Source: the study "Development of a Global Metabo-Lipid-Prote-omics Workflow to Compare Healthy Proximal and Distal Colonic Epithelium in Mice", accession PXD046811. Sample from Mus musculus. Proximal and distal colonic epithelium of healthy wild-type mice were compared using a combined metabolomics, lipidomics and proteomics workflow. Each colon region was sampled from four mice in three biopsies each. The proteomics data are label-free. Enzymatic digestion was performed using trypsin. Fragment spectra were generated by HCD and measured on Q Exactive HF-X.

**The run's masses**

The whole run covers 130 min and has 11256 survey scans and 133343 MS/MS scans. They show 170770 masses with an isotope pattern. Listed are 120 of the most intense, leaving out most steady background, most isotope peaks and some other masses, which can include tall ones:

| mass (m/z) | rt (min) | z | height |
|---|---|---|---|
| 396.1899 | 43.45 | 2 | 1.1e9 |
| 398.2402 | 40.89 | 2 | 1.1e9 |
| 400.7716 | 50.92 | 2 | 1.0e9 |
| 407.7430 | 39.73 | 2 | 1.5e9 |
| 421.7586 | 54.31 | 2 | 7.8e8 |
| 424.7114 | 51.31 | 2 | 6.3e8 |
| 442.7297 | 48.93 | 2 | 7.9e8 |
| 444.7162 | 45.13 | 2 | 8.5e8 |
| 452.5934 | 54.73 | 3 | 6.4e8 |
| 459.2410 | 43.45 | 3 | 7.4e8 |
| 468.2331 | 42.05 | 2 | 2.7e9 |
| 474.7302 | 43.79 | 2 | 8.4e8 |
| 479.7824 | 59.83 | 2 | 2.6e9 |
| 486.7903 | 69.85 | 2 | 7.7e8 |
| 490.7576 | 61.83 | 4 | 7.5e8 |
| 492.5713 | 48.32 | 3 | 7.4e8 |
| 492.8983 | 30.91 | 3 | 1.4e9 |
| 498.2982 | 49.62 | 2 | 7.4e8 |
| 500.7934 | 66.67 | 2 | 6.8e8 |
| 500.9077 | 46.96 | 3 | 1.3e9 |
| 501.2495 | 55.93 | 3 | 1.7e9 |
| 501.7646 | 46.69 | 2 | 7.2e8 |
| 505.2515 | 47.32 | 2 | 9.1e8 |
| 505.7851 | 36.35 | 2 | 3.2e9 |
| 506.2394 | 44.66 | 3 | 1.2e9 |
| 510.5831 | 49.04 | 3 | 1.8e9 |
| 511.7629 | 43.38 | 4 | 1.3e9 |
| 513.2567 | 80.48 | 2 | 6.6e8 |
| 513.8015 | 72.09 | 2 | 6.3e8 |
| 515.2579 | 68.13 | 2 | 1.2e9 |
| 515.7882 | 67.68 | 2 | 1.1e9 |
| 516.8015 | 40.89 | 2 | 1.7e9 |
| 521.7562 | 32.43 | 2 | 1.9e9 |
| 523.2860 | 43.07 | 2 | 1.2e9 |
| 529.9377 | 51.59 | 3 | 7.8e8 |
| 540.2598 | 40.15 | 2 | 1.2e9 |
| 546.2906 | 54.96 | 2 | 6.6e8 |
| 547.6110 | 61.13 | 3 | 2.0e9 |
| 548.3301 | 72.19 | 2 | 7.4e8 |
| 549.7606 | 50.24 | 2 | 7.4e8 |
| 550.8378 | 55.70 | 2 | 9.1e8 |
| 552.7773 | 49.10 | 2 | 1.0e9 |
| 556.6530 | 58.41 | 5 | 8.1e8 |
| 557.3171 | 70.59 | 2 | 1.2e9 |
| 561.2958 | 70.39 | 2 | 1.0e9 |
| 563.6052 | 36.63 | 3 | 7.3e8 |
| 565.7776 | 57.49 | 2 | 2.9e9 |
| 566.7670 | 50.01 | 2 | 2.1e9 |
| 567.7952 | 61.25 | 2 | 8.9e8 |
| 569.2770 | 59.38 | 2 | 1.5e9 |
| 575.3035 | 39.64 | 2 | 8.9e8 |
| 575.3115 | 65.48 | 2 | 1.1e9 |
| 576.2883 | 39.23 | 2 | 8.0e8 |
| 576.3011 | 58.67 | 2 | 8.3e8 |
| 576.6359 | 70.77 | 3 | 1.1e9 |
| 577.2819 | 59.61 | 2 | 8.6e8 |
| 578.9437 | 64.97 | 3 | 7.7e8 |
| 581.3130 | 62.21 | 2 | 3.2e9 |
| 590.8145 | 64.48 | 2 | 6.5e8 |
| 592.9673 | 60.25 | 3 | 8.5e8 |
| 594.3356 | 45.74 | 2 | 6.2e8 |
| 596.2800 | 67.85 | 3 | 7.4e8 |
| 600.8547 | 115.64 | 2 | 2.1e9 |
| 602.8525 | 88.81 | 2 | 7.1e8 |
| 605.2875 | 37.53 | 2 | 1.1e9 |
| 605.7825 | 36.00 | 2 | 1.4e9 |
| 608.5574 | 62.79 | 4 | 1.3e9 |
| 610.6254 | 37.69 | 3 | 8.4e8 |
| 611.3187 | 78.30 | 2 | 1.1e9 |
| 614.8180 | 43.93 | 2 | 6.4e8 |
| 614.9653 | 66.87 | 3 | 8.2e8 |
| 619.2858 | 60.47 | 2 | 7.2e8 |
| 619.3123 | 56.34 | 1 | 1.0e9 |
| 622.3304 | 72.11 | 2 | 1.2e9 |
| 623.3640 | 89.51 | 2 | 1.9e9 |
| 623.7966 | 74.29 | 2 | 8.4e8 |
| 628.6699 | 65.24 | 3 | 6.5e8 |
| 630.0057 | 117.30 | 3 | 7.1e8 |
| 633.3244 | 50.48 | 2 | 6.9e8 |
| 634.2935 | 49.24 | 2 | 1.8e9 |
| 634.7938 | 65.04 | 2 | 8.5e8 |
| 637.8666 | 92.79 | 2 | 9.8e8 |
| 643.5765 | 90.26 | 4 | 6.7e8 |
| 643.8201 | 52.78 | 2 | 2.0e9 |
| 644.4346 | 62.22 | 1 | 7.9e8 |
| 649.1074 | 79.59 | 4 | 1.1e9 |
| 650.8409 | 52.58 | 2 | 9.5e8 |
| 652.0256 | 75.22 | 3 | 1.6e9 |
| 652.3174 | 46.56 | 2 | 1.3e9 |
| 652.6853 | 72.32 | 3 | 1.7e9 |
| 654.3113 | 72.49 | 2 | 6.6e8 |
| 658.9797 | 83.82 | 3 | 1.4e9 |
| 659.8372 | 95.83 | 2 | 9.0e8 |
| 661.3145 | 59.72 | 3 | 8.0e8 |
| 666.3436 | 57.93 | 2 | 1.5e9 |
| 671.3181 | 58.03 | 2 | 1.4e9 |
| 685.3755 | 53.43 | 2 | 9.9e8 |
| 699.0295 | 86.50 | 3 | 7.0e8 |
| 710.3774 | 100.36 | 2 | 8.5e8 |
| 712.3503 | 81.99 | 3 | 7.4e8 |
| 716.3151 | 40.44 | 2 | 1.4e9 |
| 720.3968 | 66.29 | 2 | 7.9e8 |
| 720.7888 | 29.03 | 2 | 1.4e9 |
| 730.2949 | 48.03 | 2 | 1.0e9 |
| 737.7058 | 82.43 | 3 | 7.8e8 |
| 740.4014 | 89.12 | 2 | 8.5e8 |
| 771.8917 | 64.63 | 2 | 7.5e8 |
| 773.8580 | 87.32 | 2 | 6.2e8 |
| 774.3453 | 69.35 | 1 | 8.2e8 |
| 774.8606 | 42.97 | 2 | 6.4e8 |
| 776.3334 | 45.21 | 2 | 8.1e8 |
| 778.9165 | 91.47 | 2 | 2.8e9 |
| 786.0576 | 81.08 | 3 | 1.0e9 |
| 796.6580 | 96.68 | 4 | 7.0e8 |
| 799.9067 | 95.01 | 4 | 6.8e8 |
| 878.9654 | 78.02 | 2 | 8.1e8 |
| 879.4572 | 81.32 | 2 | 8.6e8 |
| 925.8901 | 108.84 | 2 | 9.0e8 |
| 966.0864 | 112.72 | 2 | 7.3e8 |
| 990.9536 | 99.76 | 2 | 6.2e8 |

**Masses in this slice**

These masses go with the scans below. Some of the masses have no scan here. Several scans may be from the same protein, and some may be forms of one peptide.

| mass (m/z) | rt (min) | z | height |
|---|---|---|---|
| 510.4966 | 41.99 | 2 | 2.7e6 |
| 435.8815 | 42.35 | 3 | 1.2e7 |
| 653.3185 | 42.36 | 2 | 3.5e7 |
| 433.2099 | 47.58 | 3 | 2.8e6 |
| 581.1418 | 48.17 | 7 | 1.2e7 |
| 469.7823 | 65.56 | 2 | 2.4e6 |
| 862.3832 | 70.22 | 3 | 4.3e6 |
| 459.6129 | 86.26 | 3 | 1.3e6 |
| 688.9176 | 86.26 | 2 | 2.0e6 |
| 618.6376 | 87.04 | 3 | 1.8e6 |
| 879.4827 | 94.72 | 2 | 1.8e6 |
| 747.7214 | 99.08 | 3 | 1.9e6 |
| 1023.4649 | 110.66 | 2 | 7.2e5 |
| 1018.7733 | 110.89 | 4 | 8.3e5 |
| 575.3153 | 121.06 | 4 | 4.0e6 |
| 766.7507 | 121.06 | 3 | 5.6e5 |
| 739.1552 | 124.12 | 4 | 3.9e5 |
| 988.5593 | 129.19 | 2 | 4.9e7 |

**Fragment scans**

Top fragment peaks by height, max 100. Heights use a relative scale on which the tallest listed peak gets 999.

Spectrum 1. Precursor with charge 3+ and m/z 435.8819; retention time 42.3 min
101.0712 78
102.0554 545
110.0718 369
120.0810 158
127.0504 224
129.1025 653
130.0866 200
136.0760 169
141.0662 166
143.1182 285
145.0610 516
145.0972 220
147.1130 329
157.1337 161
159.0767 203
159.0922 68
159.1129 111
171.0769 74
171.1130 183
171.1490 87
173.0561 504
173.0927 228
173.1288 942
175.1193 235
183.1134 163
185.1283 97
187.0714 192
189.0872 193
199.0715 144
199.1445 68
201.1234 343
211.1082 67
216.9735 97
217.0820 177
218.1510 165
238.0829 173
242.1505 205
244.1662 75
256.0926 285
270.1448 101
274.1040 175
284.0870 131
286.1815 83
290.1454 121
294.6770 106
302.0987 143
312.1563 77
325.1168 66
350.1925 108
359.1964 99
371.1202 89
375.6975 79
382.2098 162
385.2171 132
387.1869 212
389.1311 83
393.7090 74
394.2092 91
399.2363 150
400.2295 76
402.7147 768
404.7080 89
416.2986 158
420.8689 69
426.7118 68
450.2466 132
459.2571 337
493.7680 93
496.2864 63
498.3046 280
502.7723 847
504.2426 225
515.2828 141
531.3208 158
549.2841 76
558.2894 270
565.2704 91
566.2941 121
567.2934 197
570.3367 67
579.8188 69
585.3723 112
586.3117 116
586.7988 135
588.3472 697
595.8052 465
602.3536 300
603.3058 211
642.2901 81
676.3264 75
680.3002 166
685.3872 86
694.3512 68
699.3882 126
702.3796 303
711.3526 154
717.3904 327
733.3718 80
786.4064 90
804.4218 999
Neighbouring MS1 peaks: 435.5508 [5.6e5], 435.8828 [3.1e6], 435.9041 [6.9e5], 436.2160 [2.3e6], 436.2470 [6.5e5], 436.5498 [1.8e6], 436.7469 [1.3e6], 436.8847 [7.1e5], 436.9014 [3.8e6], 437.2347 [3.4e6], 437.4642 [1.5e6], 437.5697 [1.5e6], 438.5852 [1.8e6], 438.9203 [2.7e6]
Matches:
1) N(+0.98)GESLSEGDRLK 99%
From: Cell adhesion molecule CEACAM1 (Ceacam1, P31809) (or a close relative)
Explained peaks: 102.0554 = immonium E; 129.1025 = y1-18; 130.0866 = y1-17; 145.0610 = a2; 147.1130 = y1; 159.0767 = int(GE-28); 173.0561 = b2; 173.1288 = int(SL-28); 183.1134 = int(SL-18); 187.0714 = int(GE); 189.0872 = int(ES-28); 199.0715 = int(ES-18); 201.1234 = int(SL); 217.0820 = int(ES); 274.1040 = a3; 284.0870 = b3-18; 294.6770 = y5(2+); 302.0987 = b3; 350.1925 = y6-18(2+); 359.1964 = y6(2+); 371.1202 = b4-18; 385.2171 = int(DRL); 387.1869 = int(GESL); 389.1311 = b4; 393.7090 = y7-18(2+); 402.7147 = y7(2+); 416.2986 = y3; 450.2466 = y8-18(2+); 459.2571 = y8(2+); 493.7680 = y9-18(2+); 502.7723 = y9(2+); 531.3208 = y4; 558.2894 = y10-18(2+); 567.2934 = y10(2+); 570.3367 = y5-18; 586.7988 = y11-18(2+); 588.3472 = y5; 595.8052 = y11(2+); 717.3904 = y6; 786.4064 = y7-18; 804.4218 = y7

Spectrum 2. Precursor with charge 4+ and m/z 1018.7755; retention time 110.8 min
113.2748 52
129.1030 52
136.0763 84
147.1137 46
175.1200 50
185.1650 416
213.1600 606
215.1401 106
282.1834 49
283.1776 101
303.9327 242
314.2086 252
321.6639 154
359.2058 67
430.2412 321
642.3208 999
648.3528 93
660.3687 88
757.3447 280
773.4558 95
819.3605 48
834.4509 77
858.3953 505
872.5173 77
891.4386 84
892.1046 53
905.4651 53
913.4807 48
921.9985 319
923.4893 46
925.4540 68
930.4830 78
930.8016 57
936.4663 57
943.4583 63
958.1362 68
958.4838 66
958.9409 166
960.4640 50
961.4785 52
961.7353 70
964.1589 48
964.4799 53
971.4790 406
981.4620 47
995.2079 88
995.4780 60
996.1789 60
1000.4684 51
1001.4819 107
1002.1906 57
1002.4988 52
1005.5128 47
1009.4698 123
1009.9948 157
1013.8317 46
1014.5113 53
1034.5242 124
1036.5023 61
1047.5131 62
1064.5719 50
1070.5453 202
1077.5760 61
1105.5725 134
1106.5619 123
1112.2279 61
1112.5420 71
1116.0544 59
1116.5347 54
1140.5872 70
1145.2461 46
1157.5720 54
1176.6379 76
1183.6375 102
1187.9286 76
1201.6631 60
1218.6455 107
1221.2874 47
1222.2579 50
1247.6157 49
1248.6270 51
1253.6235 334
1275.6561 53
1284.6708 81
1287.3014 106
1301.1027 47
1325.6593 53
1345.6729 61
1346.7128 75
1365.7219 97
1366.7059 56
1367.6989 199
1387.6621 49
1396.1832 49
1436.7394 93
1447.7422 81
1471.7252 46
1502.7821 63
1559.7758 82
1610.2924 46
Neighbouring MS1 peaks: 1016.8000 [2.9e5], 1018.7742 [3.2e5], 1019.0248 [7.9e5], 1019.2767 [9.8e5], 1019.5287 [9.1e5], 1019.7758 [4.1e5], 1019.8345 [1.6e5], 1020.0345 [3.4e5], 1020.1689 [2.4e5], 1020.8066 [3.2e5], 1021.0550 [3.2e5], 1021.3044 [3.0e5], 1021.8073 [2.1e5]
Matches:
1) VLTPTQVMNRPSSISW(+31.99)DGLDPGKLYTLVLTDPDAPSR 30%
2) another sequence or form 70%
From: Phosphatidylethanolamine-binding protein 1 (Pebp1, P70296), if the peptide is right
Explained peaks: 136.0763 = immonium Y; 175.1200 = y1; 185.1650 = a2; 213.1600 = b2; 215.1401 = int(LT); 283.1776 = int(PGK); 314.2086 = b3; 321.6639 = y6(2+); 359.2058 = y3; 430.2412 = y4; 642.3208 = y6; 660.3687 = int(PGKLYT); 757.3447 = y7; 858.3953 = y8; 913.4807 = y17-17(2+); 921.9985 = y17(2+); 964.4799 = b17-17(2+); 971.4790 = y9; 1001.4819 = b18(2+); 1014.5113 = p-17(4+); 1034.5242 = b28(3+); 1064.5719 = y20(2+); 1070.5453 = y10; 1183.6375 = y11; 1221.2874 = y33(3+); 1247.6157 = b23-18(2+); 1253.6235 = y34(3+); 1284.6708 = y12; 1287.3014 = y35(3+); 1436.7394 = b26-17(2+); 1447.7422 = y13

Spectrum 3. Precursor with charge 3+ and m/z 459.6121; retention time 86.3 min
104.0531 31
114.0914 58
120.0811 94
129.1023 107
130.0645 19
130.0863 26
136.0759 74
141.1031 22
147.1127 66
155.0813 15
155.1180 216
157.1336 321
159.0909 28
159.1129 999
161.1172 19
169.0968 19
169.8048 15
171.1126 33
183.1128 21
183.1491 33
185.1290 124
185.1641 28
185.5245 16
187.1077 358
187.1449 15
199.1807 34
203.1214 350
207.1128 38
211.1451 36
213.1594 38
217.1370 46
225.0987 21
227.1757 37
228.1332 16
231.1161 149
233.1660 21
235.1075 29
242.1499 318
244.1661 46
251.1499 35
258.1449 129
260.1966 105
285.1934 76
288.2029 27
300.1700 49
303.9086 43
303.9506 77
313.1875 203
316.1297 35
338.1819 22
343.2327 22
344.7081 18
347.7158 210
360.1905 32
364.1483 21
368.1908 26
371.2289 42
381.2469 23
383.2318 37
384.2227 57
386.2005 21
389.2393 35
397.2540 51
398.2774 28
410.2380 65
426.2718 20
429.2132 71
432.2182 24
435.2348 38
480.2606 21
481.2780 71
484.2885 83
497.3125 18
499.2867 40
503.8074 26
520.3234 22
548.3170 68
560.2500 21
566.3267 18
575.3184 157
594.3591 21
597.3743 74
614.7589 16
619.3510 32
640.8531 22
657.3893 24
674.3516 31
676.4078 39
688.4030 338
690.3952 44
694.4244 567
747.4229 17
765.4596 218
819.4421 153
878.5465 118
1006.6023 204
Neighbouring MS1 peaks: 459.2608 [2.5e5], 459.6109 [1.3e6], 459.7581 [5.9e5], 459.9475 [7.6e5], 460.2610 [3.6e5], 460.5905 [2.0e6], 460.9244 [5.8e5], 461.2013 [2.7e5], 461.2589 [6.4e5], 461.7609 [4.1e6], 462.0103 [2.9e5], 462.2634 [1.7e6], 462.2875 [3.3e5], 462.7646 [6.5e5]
Matches:
1) SVAIGALAPLSHLK 99%
From: Immunoglobulin superfamily containing leucine-rich repeat protein (Islr, Q6GU68)
Explained peaks: 129.1023 = y1-18; 130.0863 = y1-17; 147.1127 = y1; 157.1336 = int(AI-28); 159.1129 = a2; 169.0968 = b2-18; 171.1126 = int(VA); 183.1491 = int(PL-28); 185.1290 = int(AI); 187.1077 = b2; 211.1451 = int(PL); 225.0987 = int(SH); 242.1499 = int(AIG); 251.1499 = int(HL); 258.1449 = b3; 260.1966 = y2; 313.1875 = int(AIGA); 338.1819 = int(LSH); 343.2327 = a4; 347.7158 = y6(2+); 371.2289 = b4; 383.2318 = y7(2+); 397.2540 = y3; 410.2380 = b5-18; 435.2348 = int(PLSH); 481.2780 = b6-18; 484.2885 = y4; 499.2867 = b6; 503.8074 = y10(2+); 548.3170 = int(PLSHL); 594.3591 = b7-18; 597.3743 = y5; 676.4078 = y6-18; 694.4244 = y6; 765.4596 = y7; 878.5465 = y8; 1006.6023 = y10

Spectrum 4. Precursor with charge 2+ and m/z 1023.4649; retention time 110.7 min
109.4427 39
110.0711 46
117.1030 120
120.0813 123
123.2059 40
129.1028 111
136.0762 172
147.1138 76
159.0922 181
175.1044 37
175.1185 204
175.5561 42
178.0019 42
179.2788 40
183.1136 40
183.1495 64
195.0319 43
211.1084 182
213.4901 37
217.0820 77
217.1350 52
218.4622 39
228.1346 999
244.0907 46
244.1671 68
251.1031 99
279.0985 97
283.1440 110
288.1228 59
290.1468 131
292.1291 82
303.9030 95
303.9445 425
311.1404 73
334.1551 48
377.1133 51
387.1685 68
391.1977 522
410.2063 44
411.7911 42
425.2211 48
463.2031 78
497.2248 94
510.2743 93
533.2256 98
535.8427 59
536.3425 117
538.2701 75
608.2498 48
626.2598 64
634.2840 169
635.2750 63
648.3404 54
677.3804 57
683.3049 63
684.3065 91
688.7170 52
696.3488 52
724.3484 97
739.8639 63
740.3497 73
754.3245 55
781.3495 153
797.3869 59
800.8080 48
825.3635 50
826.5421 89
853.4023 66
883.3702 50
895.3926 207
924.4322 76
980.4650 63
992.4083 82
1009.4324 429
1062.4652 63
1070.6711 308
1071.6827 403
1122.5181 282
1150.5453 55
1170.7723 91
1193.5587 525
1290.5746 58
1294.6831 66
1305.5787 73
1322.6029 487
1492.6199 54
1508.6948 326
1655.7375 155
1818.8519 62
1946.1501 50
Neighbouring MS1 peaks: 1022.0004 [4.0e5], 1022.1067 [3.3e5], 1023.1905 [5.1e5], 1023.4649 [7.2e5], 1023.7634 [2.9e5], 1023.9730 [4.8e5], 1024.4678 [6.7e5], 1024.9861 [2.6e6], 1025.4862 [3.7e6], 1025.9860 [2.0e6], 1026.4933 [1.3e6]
Matches:
1) VQYFWEALNNFTNEDR 90%
From: E3 ubiquitin-protein ligase HECTD3 (Hectd3, Q3U487)
Explained peaks: 120.0813 = immonium F; 136.0762 = immonium Y; 159.0922 = immonium W; 175.1185 = y1; 211.1084 = b2-17; 228.1346 = b2; 283.1440 = int(YF-28); 290.1468 = y2; 292.1291 = int(QY); 311.1404 = int(YF); 334.1551 = int(FW); 387.1685 = int(WEA); 391.1977 = b3; 510.2743 = a4; 533.2256 = y4; 538.2701 = b4; 626.2598 = int(YFWE); 634.2840 = y5; 696.3488 = a5; 724.3484 = b5; 781.3495 = y6; 853.4023 = b6; 895.3926 = y7; 924.4322 = b7; 992.4083 = y8-17; 1009.4324 = y8; 1122.5181 = y9; 1193.5587 = y10; 1305.5787 = y11-17; 1322.6029 = y11; 1508.6948 = y12; 1655.7375 = y13

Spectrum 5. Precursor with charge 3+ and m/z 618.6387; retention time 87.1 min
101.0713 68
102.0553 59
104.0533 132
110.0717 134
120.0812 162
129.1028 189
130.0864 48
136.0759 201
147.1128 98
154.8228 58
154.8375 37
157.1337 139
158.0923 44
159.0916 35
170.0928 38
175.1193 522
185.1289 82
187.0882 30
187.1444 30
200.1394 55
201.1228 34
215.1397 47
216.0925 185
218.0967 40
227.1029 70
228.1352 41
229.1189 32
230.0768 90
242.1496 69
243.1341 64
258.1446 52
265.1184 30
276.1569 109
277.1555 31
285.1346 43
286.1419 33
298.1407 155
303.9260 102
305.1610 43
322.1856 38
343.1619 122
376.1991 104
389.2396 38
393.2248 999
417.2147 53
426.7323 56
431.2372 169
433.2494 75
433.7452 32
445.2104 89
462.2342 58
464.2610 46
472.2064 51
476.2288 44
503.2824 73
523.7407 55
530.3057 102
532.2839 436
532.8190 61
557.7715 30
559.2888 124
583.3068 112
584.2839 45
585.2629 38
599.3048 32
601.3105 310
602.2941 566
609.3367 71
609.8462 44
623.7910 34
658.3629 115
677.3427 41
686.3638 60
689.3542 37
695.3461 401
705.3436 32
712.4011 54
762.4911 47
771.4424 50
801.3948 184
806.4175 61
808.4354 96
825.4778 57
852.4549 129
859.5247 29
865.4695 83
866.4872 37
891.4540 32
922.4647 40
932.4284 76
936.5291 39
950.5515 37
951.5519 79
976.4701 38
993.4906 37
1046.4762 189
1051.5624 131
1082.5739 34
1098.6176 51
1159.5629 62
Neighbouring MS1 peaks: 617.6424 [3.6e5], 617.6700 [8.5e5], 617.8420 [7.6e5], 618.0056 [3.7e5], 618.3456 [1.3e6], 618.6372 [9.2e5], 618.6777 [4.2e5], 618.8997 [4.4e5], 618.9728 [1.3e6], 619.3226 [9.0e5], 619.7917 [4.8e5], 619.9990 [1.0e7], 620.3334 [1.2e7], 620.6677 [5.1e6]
Matches:
1) N(+0.98)GFRPLDMNLYTQQR 98%
From: La-related protein 4B (Larp4b, Q6A0A2)
Explained peaks: 101.0713 = immonium Q; 104.0533 = immonium M; 120.0812 = immonium F; 136.0759 = immonium Y; 158.0923 = y1-17; 175.1193 = y1; 431.2372 = y3; 476.2288 = b4; 523.7407 = b9(2+); 532.2839 = y4; 677.3427 = y5-18; 686.3638 = b6; 695.3461 = y5; 801.3948 = b7; 808.4354 = y6; 922.4647 = y7; 932.4284 = b8; 1046.4762 = b9; 1159.5629 = b10

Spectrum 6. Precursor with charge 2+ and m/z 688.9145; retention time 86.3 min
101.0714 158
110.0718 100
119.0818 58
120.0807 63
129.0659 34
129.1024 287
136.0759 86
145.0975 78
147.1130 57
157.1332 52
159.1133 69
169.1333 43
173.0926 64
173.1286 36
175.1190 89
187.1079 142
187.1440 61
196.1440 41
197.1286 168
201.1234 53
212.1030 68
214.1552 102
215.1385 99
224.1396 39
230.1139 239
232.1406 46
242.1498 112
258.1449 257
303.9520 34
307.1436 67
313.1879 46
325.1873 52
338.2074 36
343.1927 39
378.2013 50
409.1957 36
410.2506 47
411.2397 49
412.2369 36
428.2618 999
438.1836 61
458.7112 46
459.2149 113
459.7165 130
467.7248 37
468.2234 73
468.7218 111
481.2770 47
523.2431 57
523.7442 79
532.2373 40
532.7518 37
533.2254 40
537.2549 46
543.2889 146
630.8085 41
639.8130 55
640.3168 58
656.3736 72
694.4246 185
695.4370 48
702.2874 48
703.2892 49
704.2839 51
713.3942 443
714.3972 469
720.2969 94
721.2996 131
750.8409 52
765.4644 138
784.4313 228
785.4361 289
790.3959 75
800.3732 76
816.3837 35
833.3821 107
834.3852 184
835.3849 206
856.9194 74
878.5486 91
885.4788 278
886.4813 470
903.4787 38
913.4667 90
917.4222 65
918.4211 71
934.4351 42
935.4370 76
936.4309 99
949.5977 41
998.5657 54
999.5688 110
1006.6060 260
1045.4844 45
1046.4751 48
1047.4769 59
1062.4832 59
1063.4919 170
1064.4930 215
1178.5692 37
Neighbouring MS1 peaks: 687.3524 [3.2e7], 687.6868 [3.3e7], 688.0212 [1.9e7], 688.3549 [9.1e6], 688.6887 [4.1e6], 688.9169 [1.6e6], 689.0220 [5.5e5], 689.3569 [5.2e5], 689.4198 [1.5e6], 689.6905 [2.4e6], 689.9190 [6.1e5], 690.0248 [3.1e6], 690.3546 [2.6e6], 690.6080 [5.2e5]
The same neutral mass as scan 3, at another charge and at about the same time. Recurring here: scan 3's b2, b3, y1, y6, y7, y8 and y10.
Matches:
1) SVAIGALAPLSHLK 90%
From: Immunoglobulin superfamily containing leucine-rich repeat protein (Islr, Q6GU68)
Explained peaks: 110.0718 = immonium H; 129.1024 = y1-18; 147.1130 = y1; 159.1133 = a2; 187.1079 = b2; 258.1449 = b3; 481.2770 = b6-18; 694.4246 = y6; 765.4644 = y7; 878.5486 = y8; 1006.6060 = y10
Apparently also in the isolation window: KAC(+57.02)GDSTLTQITAGLDPVGR (3+, m/z 687.35): 175.1190 = y1; 232.1406 = y2; 428.2618 = y4; 543.2889 = y5; 656.3736 = y6; 713.3942 = y7; 720.2969 = b7; 784.4313 = y8; 833.3821 = b8; 885.4788 = y9; 934.4351 = b9; 998.5657 = y10; 1062.4832 = b10

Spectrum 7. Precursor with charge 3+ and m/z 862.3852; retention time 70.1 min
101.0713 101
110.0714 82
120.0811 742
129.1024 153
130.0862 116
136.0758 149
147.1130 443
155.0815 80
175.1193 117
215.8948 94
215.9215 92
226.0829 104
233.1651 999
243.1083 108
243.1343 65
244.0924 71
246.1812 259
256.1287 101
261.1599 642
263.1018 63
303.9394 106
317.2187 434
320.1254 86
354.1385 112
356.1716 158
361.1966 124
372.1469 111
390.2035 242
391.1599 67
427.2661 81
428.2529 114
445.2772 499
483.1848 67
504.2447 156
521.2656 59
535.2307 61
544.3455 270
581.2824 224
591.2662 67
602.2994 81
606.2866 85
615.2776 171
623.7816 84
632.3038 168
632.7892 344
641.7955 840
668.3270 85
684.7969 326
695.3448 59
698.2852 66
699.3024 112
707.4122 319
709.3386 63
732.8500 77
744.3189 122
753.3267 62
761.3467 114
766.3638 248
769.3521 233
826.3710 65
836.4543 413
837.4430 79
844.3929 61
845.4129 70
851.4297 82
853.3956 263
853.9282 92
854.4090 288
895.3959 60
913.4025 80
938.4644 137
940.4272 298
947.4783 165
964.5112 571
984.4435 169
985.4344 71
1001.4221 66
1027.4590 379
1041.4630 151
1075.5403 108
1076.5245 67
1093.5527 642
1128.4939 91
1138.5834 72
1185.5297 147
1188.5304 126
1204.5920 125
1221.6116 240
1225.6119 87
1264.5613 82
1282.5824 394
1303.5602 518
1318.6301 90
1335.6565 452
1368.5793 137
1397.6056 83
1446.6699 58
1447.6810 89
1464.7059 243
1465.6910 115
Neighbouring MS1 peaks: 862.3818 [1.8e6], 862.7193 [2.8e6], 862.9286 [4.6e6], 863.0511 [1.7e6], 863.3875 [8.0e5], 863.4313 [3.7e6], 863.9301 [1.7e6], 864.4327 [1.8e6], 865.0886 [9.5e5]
Matches:
1) KQYDAYGSAGFDPGTSSSGQGYWR 99%
From: DnaJ homolog subfamily A member 3, mitochondrial (Dnaja3, Q99M87)
Explained peaks: 101.0713 = immonium Q; 120.0811 = b2-18(2+); 136.0758 = immonium Y; 175.1193 = y1; 243.1083 = int(GQG); 256.1287 = int(PGT); 320.1254 = int(GFD); 361.1966 = y2; 391.1599 = int(AGFD); 535.2307 = int(QGYW); 581.2824 = y4; 606.2866 = b5; 632.7892 = y12-18(2+); 641.7955 = y12(2+); 699.3024 = y13(2+); 709.3386 = y5; 766.3638 = y6; 769.3521 = b6; 826.3710 = b7; 853.3956 = y7; 895.3959 = b8-18; 913.4025 = b8; 940.4272 = y8; 984.4435 = b9; 1027.4590 = y9; 1041.4630 = b10; 1185.5297 = y11; 1188.5304 = b11; 1264.5613 = y12-18; 1282.5824 = y12; 1303.5602 = b12; 1397.6056 = y13
Apparently also in the isolation window: FLENQEQEYVQAVK (2+, m/z 862.93): 147.1130 = y1; 246.1812 = y2; 261.1599 = b2; 317.2187 = y3; 390.2035 = b3; 445.2772 = y4; 504.2447 = b4; 544.3455 = y5; 632.3038 = b5; 707.4122 = y6; 761.3467 = b6; 836.4543 = y7; 964.5112 = y8; 1093.5527 = y9; 1221.6116 = y10; 1335.6565 = y11

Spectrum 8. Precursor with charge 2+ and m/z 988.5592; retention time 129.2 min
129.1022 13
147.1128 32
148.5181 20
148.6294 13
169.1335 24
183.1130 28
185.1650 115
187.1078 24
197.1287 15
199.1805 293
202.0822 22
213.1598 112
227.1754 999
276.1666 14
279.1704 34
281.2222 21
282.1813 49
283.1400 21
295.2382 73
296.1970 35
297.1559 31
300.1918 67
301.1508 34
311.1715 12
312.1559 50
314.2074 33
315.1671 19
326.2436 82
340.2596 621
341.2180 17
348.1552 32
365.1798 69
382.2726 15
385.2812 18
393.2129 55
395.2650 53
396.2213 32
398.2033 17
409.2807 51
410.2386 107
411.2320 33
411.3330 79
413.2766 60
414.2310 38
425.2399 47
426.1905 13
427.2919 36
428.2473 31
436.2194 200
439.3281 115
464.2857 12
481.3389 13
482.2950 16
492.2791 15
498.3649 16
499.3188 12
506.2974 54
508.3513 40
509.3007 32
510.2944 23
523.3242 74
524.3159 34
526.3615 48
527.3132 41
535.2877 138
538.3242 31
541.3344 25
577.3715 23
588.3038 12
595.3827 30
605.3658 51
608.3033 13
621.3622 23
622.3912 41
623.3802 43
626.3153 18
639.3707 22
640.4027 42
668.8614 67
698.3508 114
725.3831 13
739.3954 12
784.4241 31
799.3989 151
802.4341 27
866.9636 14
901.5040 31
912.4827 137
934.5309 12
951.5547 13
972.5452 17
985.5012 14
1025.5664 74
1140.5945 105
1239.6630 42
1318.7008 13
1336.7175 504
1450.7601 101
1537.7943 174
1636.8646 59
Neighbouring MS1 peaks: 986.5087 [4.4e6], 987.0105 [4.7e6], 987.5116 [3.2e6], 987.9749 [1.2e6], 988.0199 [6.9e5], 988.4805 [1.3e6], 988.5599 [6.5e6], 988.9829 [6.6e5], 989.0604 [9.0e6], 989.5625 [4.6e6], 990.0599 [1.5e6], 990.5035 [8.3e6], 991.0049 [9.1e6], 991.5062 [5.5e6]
Matches:
1) LLIVSNPVDILTYVAW(+31.99)K 90%
From: L-lactate dehydrogenase A chain (Ldha, P06151)
Explained peaks: 129.1022 = y1-18; 147.1128 = y1; 169.1335 = int(PV-28); 185.1650 = int(IV-28); 187.1078 = int(VS); 197.1287 = int(PV); 199.1805 = a2; 202.0822 = int(SN); 213.1598 = int(IV); 227.1754 = b2; 282.1813 = int(IVS-18); 283.1400 = int(VSN-18); 300.1918 = int(IVS); 301.1508 = int(VSN); 311.1715 = int(NPV); 312.1559 = int(PVD); 326.2436 = int(LIV); 340.2596 = b3; 348.1552 = y2-17; 365.1798 = y2; 398.2033 = int(VSNP); 411.3330 = a4; 413.2766 = int(LIVS); 425.2399 = int(PVDI); 436.2194 = y3; 439.3281 = b4; 498.3649 = a5; 508.3513 = b5-18; 526.3615 = b5; 535.2877 = y4; 538.3242 = int(PVDIL); 622.3912 = b6-18; 623.3802 = b6-17; 639.3707 = int(PVDILT); 640.4027 = b6; 668.8614 = y11(2+); 698.3508 = y5; 799.3989 = y6; 866.9636 = y15-17(2+); 912.4827 = y7; 934.5309 = b9-17; 951.5547 = b9; 1025.5664 = y8; 1140.5945 = y9; 1239.6630 = y10; 1318.7008 = y11-18; 1336.7175 = y11; 1450.7601 = y12; 1537.7943 = y13; 1636.8646 = y14

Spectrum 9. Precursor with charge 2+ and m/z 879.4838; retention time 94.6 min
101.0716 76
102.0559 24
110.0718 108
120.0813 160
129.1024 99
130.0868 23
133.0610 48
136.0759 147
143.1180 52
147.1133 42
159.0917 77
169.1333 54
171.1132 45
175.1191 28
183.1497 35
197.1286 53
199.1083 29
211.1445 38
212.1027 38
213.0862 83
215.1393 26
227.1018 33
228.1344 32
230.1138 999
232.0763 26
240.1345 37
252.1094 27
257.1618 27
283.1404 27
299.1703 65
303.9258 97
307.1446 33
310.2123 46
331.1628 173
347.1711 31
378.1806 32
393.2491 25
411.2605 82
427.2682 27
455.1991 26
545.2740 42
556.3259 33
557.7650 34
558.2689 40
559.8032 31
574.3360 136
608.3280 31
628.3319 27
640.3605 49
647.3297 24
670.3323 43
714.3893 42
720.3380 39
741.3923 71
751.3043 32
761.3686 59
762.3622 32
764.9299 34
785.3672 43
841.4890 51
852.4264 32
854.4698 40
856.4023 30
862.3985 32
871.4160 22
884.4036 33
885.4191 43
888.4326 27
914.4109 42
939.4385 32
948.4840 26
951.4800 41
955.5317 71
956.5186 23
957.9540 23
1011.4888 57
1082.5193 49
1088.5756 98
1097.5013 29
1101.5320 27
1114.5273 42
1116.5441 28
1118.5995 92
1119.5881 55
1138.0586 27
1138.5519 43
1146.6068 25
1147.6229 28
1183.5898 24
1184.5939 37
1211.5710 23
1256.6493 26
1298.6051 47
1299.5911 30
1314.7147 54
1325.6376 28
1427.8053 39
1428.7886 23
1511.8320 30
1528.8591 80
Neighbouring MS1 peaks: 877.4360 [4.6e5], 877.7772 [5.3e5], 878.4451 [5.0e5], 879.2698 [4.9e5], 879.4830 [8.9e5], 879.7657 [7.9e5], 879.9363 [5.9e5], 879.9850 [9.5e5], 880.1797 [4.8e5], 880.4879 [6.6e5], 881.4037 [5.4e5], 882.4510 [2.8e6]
Matches:
1) GIQKFPGINYPVLTPN 99%
From: Hydroxymethylglutaryl-CoA lyase, mitochondrial (Hmgcl, P38060)
Explained peaks: 101.0716 = immonium Q; 120.0813 = immonium F; 133.0610 = y1; 136.0759 = immonium Y; 143.1180 = a2; 169.1333 = int(PV-28); 171.1132 = b2; 197.1286 = int(PV); 199.1083 = int(TP); 212.1027 = y2-18; 213.0862 = y2-17; 215.1393 = int(LT); 228.1344 = int(IN); 230.1138 = y2; 257.1618 = int(QK); 299.1703 = b3; 310.2123 = int(PVL); 331.1628 = y3; 411.2605 = int(PVLT); 427.2682 = b4; 545.2740 = int(PGINY); 556.3259 = b5-18; 559.8032 = b10(2+); 574.3360 = b5; 608.3280 = b11(2+); 640.3605 = y6; 764.9299 = b14(2+); 841.4890 = b8; 955.5317 = b9; 1118.5995 = b10; 1314.7147 = b12; 1427.8053 = b13; 1511.8320 = b14-17; 1528.8591 = b14

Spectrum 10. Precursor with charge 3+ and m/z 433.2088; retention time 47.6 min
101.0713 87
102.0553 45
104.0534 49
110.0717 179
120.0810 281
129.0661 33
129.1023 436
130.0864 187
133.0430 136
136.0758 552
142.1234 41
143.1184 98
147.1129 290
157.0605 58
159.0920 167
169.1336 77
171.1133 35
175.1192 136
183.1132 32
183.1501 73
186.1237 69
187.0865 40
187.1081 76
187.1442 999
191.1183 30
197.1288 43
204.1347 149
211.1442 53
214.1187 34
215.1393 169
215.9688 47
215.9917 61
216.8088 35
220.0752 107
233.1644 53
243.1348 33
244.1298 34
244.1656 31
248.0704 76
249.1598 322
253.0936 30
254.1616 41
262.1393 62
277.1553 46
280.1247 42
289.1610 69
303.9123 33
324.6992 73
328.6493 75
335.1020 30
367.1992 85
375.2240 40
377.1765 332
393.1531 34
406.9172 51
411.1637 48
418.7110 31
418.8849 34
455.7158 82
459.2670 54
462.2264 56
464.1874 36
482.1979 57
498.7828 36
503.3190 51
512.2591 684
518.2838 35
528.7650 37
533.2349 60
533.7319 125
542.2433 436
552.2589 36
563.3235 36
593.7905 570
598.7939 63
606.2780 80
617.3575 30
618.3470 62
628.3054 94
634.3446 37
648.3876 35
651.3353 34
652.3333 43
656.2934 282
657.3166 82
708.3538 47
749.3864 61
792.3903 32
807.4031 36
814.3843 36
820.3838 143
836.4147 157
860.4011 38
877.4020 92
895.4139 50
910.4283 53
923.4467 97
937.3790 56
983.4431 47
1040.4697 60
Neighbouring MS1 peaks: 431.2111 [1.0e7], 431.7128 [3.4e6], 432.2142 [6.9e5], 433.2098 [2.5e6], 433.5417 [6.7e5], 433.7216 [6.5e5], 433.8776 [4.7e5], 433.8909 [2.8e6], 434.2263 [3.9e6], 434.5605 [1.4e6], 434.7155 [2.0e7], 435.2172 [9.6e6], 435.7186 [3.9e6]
Matches:
1) TIC(+57.02)SSMDKLDK 99%
From: Histidine--tRNA ligase, mitochondrial (Hars2, Q99KK9)
Explained peaks: 104.0534 = immonium M; 129.1023 = y1-18; 130.0864 = y1-17; 133.0430 = immonium C(cam); 147.1129 = y1; 187.1442 = a2; 197.1288 = b2-18; 215.1393 = b2; 244.1298 = y2-18; 262.1393 = y2; 335.1020 = int(C(+57.02)SS); 375.2240 = y3; 418.7110 = y7(2+); 462.2264 = y8(2+); 503.3190 = y4; 533.2349 = y9-18(2+); 533.7319 = y9-17(2+); 542.2433 = y9(2+); 598.7939 = y10(2+); 618.3470 = y5; 749.3864 = y6; 836.4147 = y7; 923.4467 = y8

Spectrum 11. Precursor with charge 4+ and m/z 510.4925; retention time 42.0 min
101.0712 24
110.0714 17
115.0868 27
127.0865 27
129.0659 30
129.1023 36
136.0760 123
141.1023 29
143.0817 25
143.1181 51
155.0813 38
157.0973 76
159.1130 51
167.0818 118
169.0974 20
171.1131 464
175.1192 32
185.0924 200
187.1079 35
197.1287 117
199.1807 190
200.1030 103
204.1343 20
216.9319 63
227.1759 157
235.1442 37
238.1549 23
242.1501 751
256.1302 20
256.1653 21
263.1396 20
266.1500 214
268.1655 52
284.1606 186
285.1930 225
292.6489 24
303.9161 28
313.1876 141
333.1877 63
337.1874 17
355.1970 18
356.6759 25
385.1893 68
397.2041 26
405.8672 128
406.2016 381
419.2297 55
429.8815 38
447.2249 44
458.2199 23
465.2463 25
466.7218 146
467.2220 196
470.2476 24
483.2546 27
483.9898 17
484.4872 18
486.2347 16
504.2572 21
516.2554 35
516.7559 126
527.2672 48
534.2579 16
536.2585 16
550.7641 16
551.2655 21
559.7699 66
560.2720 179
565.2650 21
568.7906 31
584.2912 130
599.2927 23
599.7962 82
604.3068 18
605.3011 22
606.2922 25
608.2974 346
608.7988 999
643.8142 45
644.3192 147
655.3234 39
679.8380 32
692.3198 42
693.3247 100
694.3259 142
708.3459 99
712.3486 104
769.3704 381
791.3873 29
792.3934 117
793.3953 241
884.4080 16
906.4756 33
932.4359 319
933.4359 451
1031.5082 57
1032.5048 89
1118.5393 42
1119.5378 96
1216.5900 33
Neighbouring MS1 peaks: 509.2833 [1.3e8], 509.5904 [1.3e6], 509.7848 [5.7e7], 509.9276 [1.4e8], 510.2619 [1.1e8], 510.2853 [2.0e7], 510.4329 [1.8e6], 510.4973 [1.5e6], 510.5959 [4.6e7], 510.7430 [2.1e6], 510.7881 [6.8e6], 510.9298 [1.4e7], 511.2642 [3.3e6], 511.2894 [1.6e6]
Matches: no peptide assigned

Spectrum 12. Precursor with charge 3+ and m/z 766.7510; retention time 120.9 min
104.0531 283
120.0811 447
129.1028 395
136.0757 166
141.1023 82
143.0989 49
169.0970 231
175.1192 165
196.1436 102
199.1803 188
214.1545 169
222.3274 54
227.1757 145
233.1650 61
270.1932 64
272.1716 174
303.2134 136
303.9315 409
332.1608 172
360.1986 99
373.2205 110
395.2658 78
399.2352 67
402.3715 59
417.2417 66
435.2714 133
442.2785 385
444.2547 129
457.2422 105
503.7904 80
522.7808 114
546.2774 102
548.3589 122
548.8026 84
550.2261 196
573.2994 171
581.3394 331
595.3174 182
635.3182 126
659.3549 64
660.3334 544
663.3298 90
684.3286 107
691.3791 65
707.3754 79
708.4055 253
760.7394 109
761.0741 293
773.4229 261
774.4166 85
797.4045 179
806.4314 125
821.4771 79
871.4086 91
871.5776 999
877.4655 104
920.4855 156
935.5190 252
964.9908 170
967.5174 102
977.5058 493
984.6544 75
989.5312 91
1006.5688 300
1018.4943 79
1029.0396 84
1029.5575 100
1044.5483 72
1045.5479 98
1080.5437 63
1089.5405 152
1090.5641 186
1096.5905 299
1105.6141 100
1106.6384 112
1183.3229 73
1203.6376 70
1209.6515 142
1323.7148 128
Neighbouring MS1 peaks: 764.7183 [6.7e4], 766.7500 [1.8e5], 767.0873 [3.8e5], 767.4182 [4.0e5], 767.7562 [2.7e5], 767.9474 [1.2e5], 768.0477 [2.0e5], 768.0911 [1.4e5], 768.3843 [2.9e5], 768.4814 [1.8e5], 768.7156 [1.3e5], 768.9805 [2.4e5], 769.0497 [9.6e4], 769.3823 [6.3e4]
Matches:
1) QIKPYTLMSMVANLLYEKR 99%
From: Proteasome subunit beta type-3 (Psmb3, Q9R1P1)
Explained peaks: 104.0531 = immonium M; 136.0757 = immonium Y; 175.1192 = y1; 214.1545 = a2; 303.2134 = y2; 332.1608 = int(LMS); 503.7904 = y8(2+); 522.7808 = b9-18(2+); 595.3174 = y4; 691.3791 = y5-17; 708.4055 = y5; 760.7394 = p-18(3+); 761.0741 = p-17(3+); 821.4771 = y6; 935.5190 = y7; 964.9908 = y16(2+); 989.5312 = y8-17; 1006.5688 = y8; 1029.0396 = y17(2+); 1044.5483 = b9-18; 1045.5479 = b9-17; 1323.7148 = y11

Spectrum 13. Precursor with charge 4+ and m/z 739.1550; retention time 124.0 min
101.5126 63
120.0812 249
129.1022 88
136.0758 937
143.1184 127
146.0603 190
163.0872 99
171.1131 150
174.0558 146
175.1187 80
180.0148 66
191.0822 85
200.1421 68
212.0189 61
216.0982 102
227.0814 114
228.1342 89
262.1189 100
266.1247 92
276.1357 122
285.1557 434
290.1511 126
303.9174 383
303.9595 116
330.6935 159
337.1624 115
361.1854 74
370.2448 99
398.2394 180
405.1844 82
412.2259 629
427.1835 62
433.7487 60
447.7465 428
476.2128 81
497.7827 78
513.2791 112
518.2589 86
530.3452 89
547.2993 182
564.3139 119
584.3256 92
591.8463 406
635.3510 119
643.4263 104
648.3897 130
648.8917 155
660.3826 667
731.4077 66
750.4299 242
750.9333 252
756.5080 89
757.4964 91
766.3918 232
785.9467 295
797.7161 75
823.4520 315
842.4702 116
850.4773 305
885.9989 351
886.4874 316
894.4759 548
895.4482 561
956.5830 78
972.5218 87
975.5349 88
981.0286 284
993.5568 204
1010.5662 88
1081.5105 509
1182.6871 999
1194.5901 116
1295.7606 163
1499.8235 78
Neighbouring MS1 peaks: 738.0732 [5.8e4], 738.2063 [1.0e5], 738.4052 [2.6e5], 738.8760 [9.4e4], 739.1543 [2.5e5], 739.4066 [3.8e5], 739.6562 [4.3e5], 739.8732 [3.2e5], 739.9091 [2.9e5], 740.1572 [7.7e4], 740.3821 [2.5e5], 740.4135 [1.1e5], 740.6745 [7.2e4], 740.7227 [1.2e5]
Matches:
1) GHAAPILYAVWVEVGRIC(+57.02)ESDLLNLR with an M+2 precursor 60%
2) another sequence or form 40%
From: Transketolase-like protein 2 (Tktl2, Q9D4D4), if the peptide is right
Explained peaks: 136.0758 = immonium Y; 175.1187 = y1; 266.1247 = b3; 330.6935 = b7(2+); 337.1624 = b4; 412.2259 = b8(2+); 447.7465 = b9(2+); 547.2993 = b6; 660.3826 = b7; 823.4520 = b8; 894.4759 = b9; 975.5349 = b10-18; 993.5568 = b10

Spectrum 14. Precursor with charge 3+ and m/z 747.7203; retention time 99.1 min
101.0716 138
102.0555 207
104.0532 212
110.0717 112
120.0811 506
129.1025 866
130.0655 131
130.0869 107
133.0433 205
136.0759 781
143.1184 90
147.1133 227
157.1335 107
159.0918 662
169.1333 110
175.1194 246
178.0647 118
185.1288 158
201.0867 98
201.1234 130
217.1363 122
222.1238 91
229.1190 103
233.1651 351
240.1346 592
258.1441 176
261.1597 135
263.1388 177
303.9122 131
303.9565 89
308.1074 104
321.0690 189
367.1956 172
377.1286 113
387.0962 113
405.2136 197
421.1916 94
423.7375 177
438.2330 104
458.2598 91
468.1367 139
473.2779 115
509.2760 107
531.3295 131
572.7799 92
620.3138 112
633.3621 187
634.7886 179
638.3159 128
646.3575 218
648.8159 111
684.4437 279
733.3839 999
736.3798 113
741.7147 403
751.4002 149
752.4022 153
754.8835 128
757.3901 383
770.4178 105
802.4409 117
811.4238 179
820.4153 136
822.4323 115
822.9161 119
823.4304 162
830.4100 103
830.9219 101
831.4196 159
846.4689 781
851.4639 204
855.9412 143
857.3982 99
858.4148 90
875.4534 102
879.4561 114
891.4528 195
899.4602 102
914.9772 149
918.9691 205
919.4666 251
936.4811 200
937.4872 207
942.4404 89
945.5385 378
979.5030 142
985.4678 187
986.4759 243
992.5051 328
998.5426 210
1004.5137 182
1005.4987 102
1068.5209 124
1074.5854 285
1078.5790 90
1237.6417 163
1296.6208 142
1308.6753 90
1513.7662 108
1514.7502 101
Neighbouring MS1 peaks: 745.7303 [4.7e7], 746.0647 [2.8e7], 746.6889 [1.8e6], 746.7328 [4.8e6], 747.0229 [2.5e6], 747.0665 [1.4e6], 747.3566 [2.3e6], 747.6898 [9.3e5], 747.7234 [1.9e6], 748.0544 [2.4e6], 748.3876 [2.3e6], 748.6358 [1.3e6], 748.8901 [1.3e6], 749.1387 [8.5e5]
Matches:
1) EKFSQLAEAYEVLSDEVKR 99%
From: DnaJ homolog subfamily A member 3, mitochondrial (Dnaja3, Q99M87)
Explained peaks: 101.0716 = immonium Q; 102.0555 = a1; 120.0811 = immonium F; 136.0759 = immonium Y; 157.1335 = int(LA-28); 175.1194 = y1; 185.1288 = int(LA); 201.0867 = int(AE); 201.1234 = int(LS); 229.1190 = int(EV); 240.1346 = b2-18; 258.1441 = b2; 367.1956 = b6(2+); 405.2136 = b3; 423.7375 = y7(2+); 473.2779 = y8(2+); 531.3295 = y4; 620.3138 = b5; 646.3575 = y5; 648.8159 = b11(2+); 733.3839 = b6; 741.7147 = p-18(3+); 754.8835 = b13(2+); 811.4238 = y14(2+); 846.4689 = y7; 875.4534 = y15(2+); 918.9691 = y16(2+); 919.4666 = y16(2+)+i; 945.5385 = y8; 986.4759 = b9-18; 992.5051 = y17(2+); 1004.5137 = b9; 1074.5854 = y9; 1237.6417 = y10; 1296.6208 = b11; 1308.6753 = y11

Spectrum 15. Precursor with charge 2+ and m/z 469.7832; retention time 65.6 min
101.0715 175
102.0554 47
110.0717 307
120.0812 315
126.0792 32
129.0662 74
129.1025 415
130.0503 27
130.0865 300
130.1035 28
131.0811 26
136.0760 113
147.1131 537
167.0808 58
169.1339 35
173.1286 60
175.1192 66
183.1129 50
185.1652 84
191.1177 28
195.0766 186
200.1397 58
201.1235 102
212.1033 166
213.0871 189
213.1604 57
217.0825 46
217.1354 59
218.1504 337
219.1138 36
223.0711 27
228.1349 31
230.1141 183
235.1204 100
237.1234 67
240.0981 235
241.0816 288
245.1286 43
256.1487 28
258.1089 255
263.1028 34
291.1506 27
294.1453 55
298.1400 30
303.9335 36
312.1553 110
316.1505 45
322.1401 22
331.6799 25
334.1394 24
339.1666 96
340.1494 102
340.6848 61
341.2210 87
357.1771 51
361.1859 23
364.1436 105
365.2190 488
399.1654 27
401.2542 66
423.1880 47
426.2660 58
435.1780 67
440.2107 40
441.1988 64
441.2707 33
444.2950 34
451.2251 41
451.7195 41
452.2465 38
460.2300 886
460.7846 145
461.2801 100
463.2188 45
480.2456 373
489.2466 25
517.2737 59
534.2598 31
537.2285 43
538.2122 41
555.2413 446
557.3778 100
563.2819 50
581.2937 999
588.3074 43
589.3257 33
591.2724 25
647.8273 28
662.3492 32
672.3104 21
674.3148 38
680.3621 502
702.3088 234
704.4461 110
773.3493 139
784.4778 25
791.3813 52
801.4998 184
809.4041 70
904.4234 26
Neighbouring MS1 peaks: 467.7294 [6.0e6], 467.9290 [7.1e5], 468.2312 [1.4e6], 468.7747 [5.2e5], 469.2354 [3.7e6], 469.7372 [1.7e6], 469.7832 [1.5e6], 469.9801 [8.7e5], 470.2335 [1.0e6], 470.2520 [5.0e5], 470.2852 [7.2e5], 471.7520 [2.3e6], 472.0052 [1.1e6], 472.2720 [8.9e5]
Matches:
1) HPFLVGLR 90%
From: Serine/threonine-protein kinase Sgk2 (Sgk2, Q9QZS5)
Explained peaks: 110.0717 = immonium H; 120.0812 = immonium F; 175.1192 = y1; 235.1204 = b2; 401.2542 = y7(2+); 444.2950 = y4; 557.3778 = y5; 704.4461 = y6; 784.4778 = y7-17; 801.4998 = y7

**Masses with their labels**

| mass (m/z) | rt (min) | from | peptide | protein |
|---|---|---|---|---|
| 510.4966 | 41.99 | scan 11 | unlabelled | - |
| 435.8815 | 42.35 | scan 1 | N(+0.98)GESLSEGDRLK | Ceacam1 (or a close relative) |
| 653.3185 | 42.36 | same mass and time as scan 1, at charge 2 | N(+0.98)GESLSEGDRLK | Ceacam1 (or a close relative) |
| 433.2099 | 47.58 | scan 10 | TIC(+57.02)SSMDKLDK | Hars2 |
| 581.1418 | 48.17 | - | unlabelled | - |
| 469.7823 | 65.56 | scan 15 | HPFLVGLR | Sgk2 |
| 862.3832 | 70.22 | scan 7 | KQYDAYGSAGFDPGTSSSGQGYWR | Dnaja3 |
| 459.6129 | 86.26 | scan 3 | SVAIGALAPLSHLK | Islr |
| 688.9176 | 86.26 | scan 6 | SVAIGALAPLSHLK | Islr |
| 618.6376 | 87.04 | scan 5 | N(+0.98)GFRPLDMNLYTQQR | Larp4b |
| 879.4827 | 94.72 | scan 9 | GIQKFPGINYPVLTPN | Hmgcl |
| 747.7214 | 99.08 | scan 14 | EKFSQLAEAYEVLSDEVKR | Dnaja3 |
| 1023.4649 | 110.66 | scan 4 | VQYFWEALNNFTNEDR | Hectd3 |
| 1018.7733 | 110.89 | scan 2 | VLTPTQVMNRPSSISW(+31.99)DGLDPGKLYTLVLTDPDAPSR (only a guess) | Pebp1, if the peptide is right |
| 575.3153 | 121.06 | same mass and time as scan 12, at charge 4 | QIKPYTLMSMVANLLYEKR | Psmb3 |
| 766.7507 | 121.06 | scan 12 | QIKPYTLMSMVANLLYEKR | Psmb3 |
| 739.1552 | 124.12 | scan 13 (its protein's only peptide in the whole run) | GHAAPILYAVWVEVGRIC(+57.02)ESDLLNLR with an M+2 precursor (uncertain) | Tktl2, if the peptide is right (rests on one peptide) |
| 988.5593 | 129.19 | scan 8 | LLIVSNPVDILTYVAW(+31.99)K | Ldha |

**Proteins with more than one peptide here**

- Scans 7 and 14: 2 peptides of DnaJ homolog subfamily A member 3, mitochondrial (Dnaja3, Q99M87). These scans cover residues 133-175 of its 480 residues.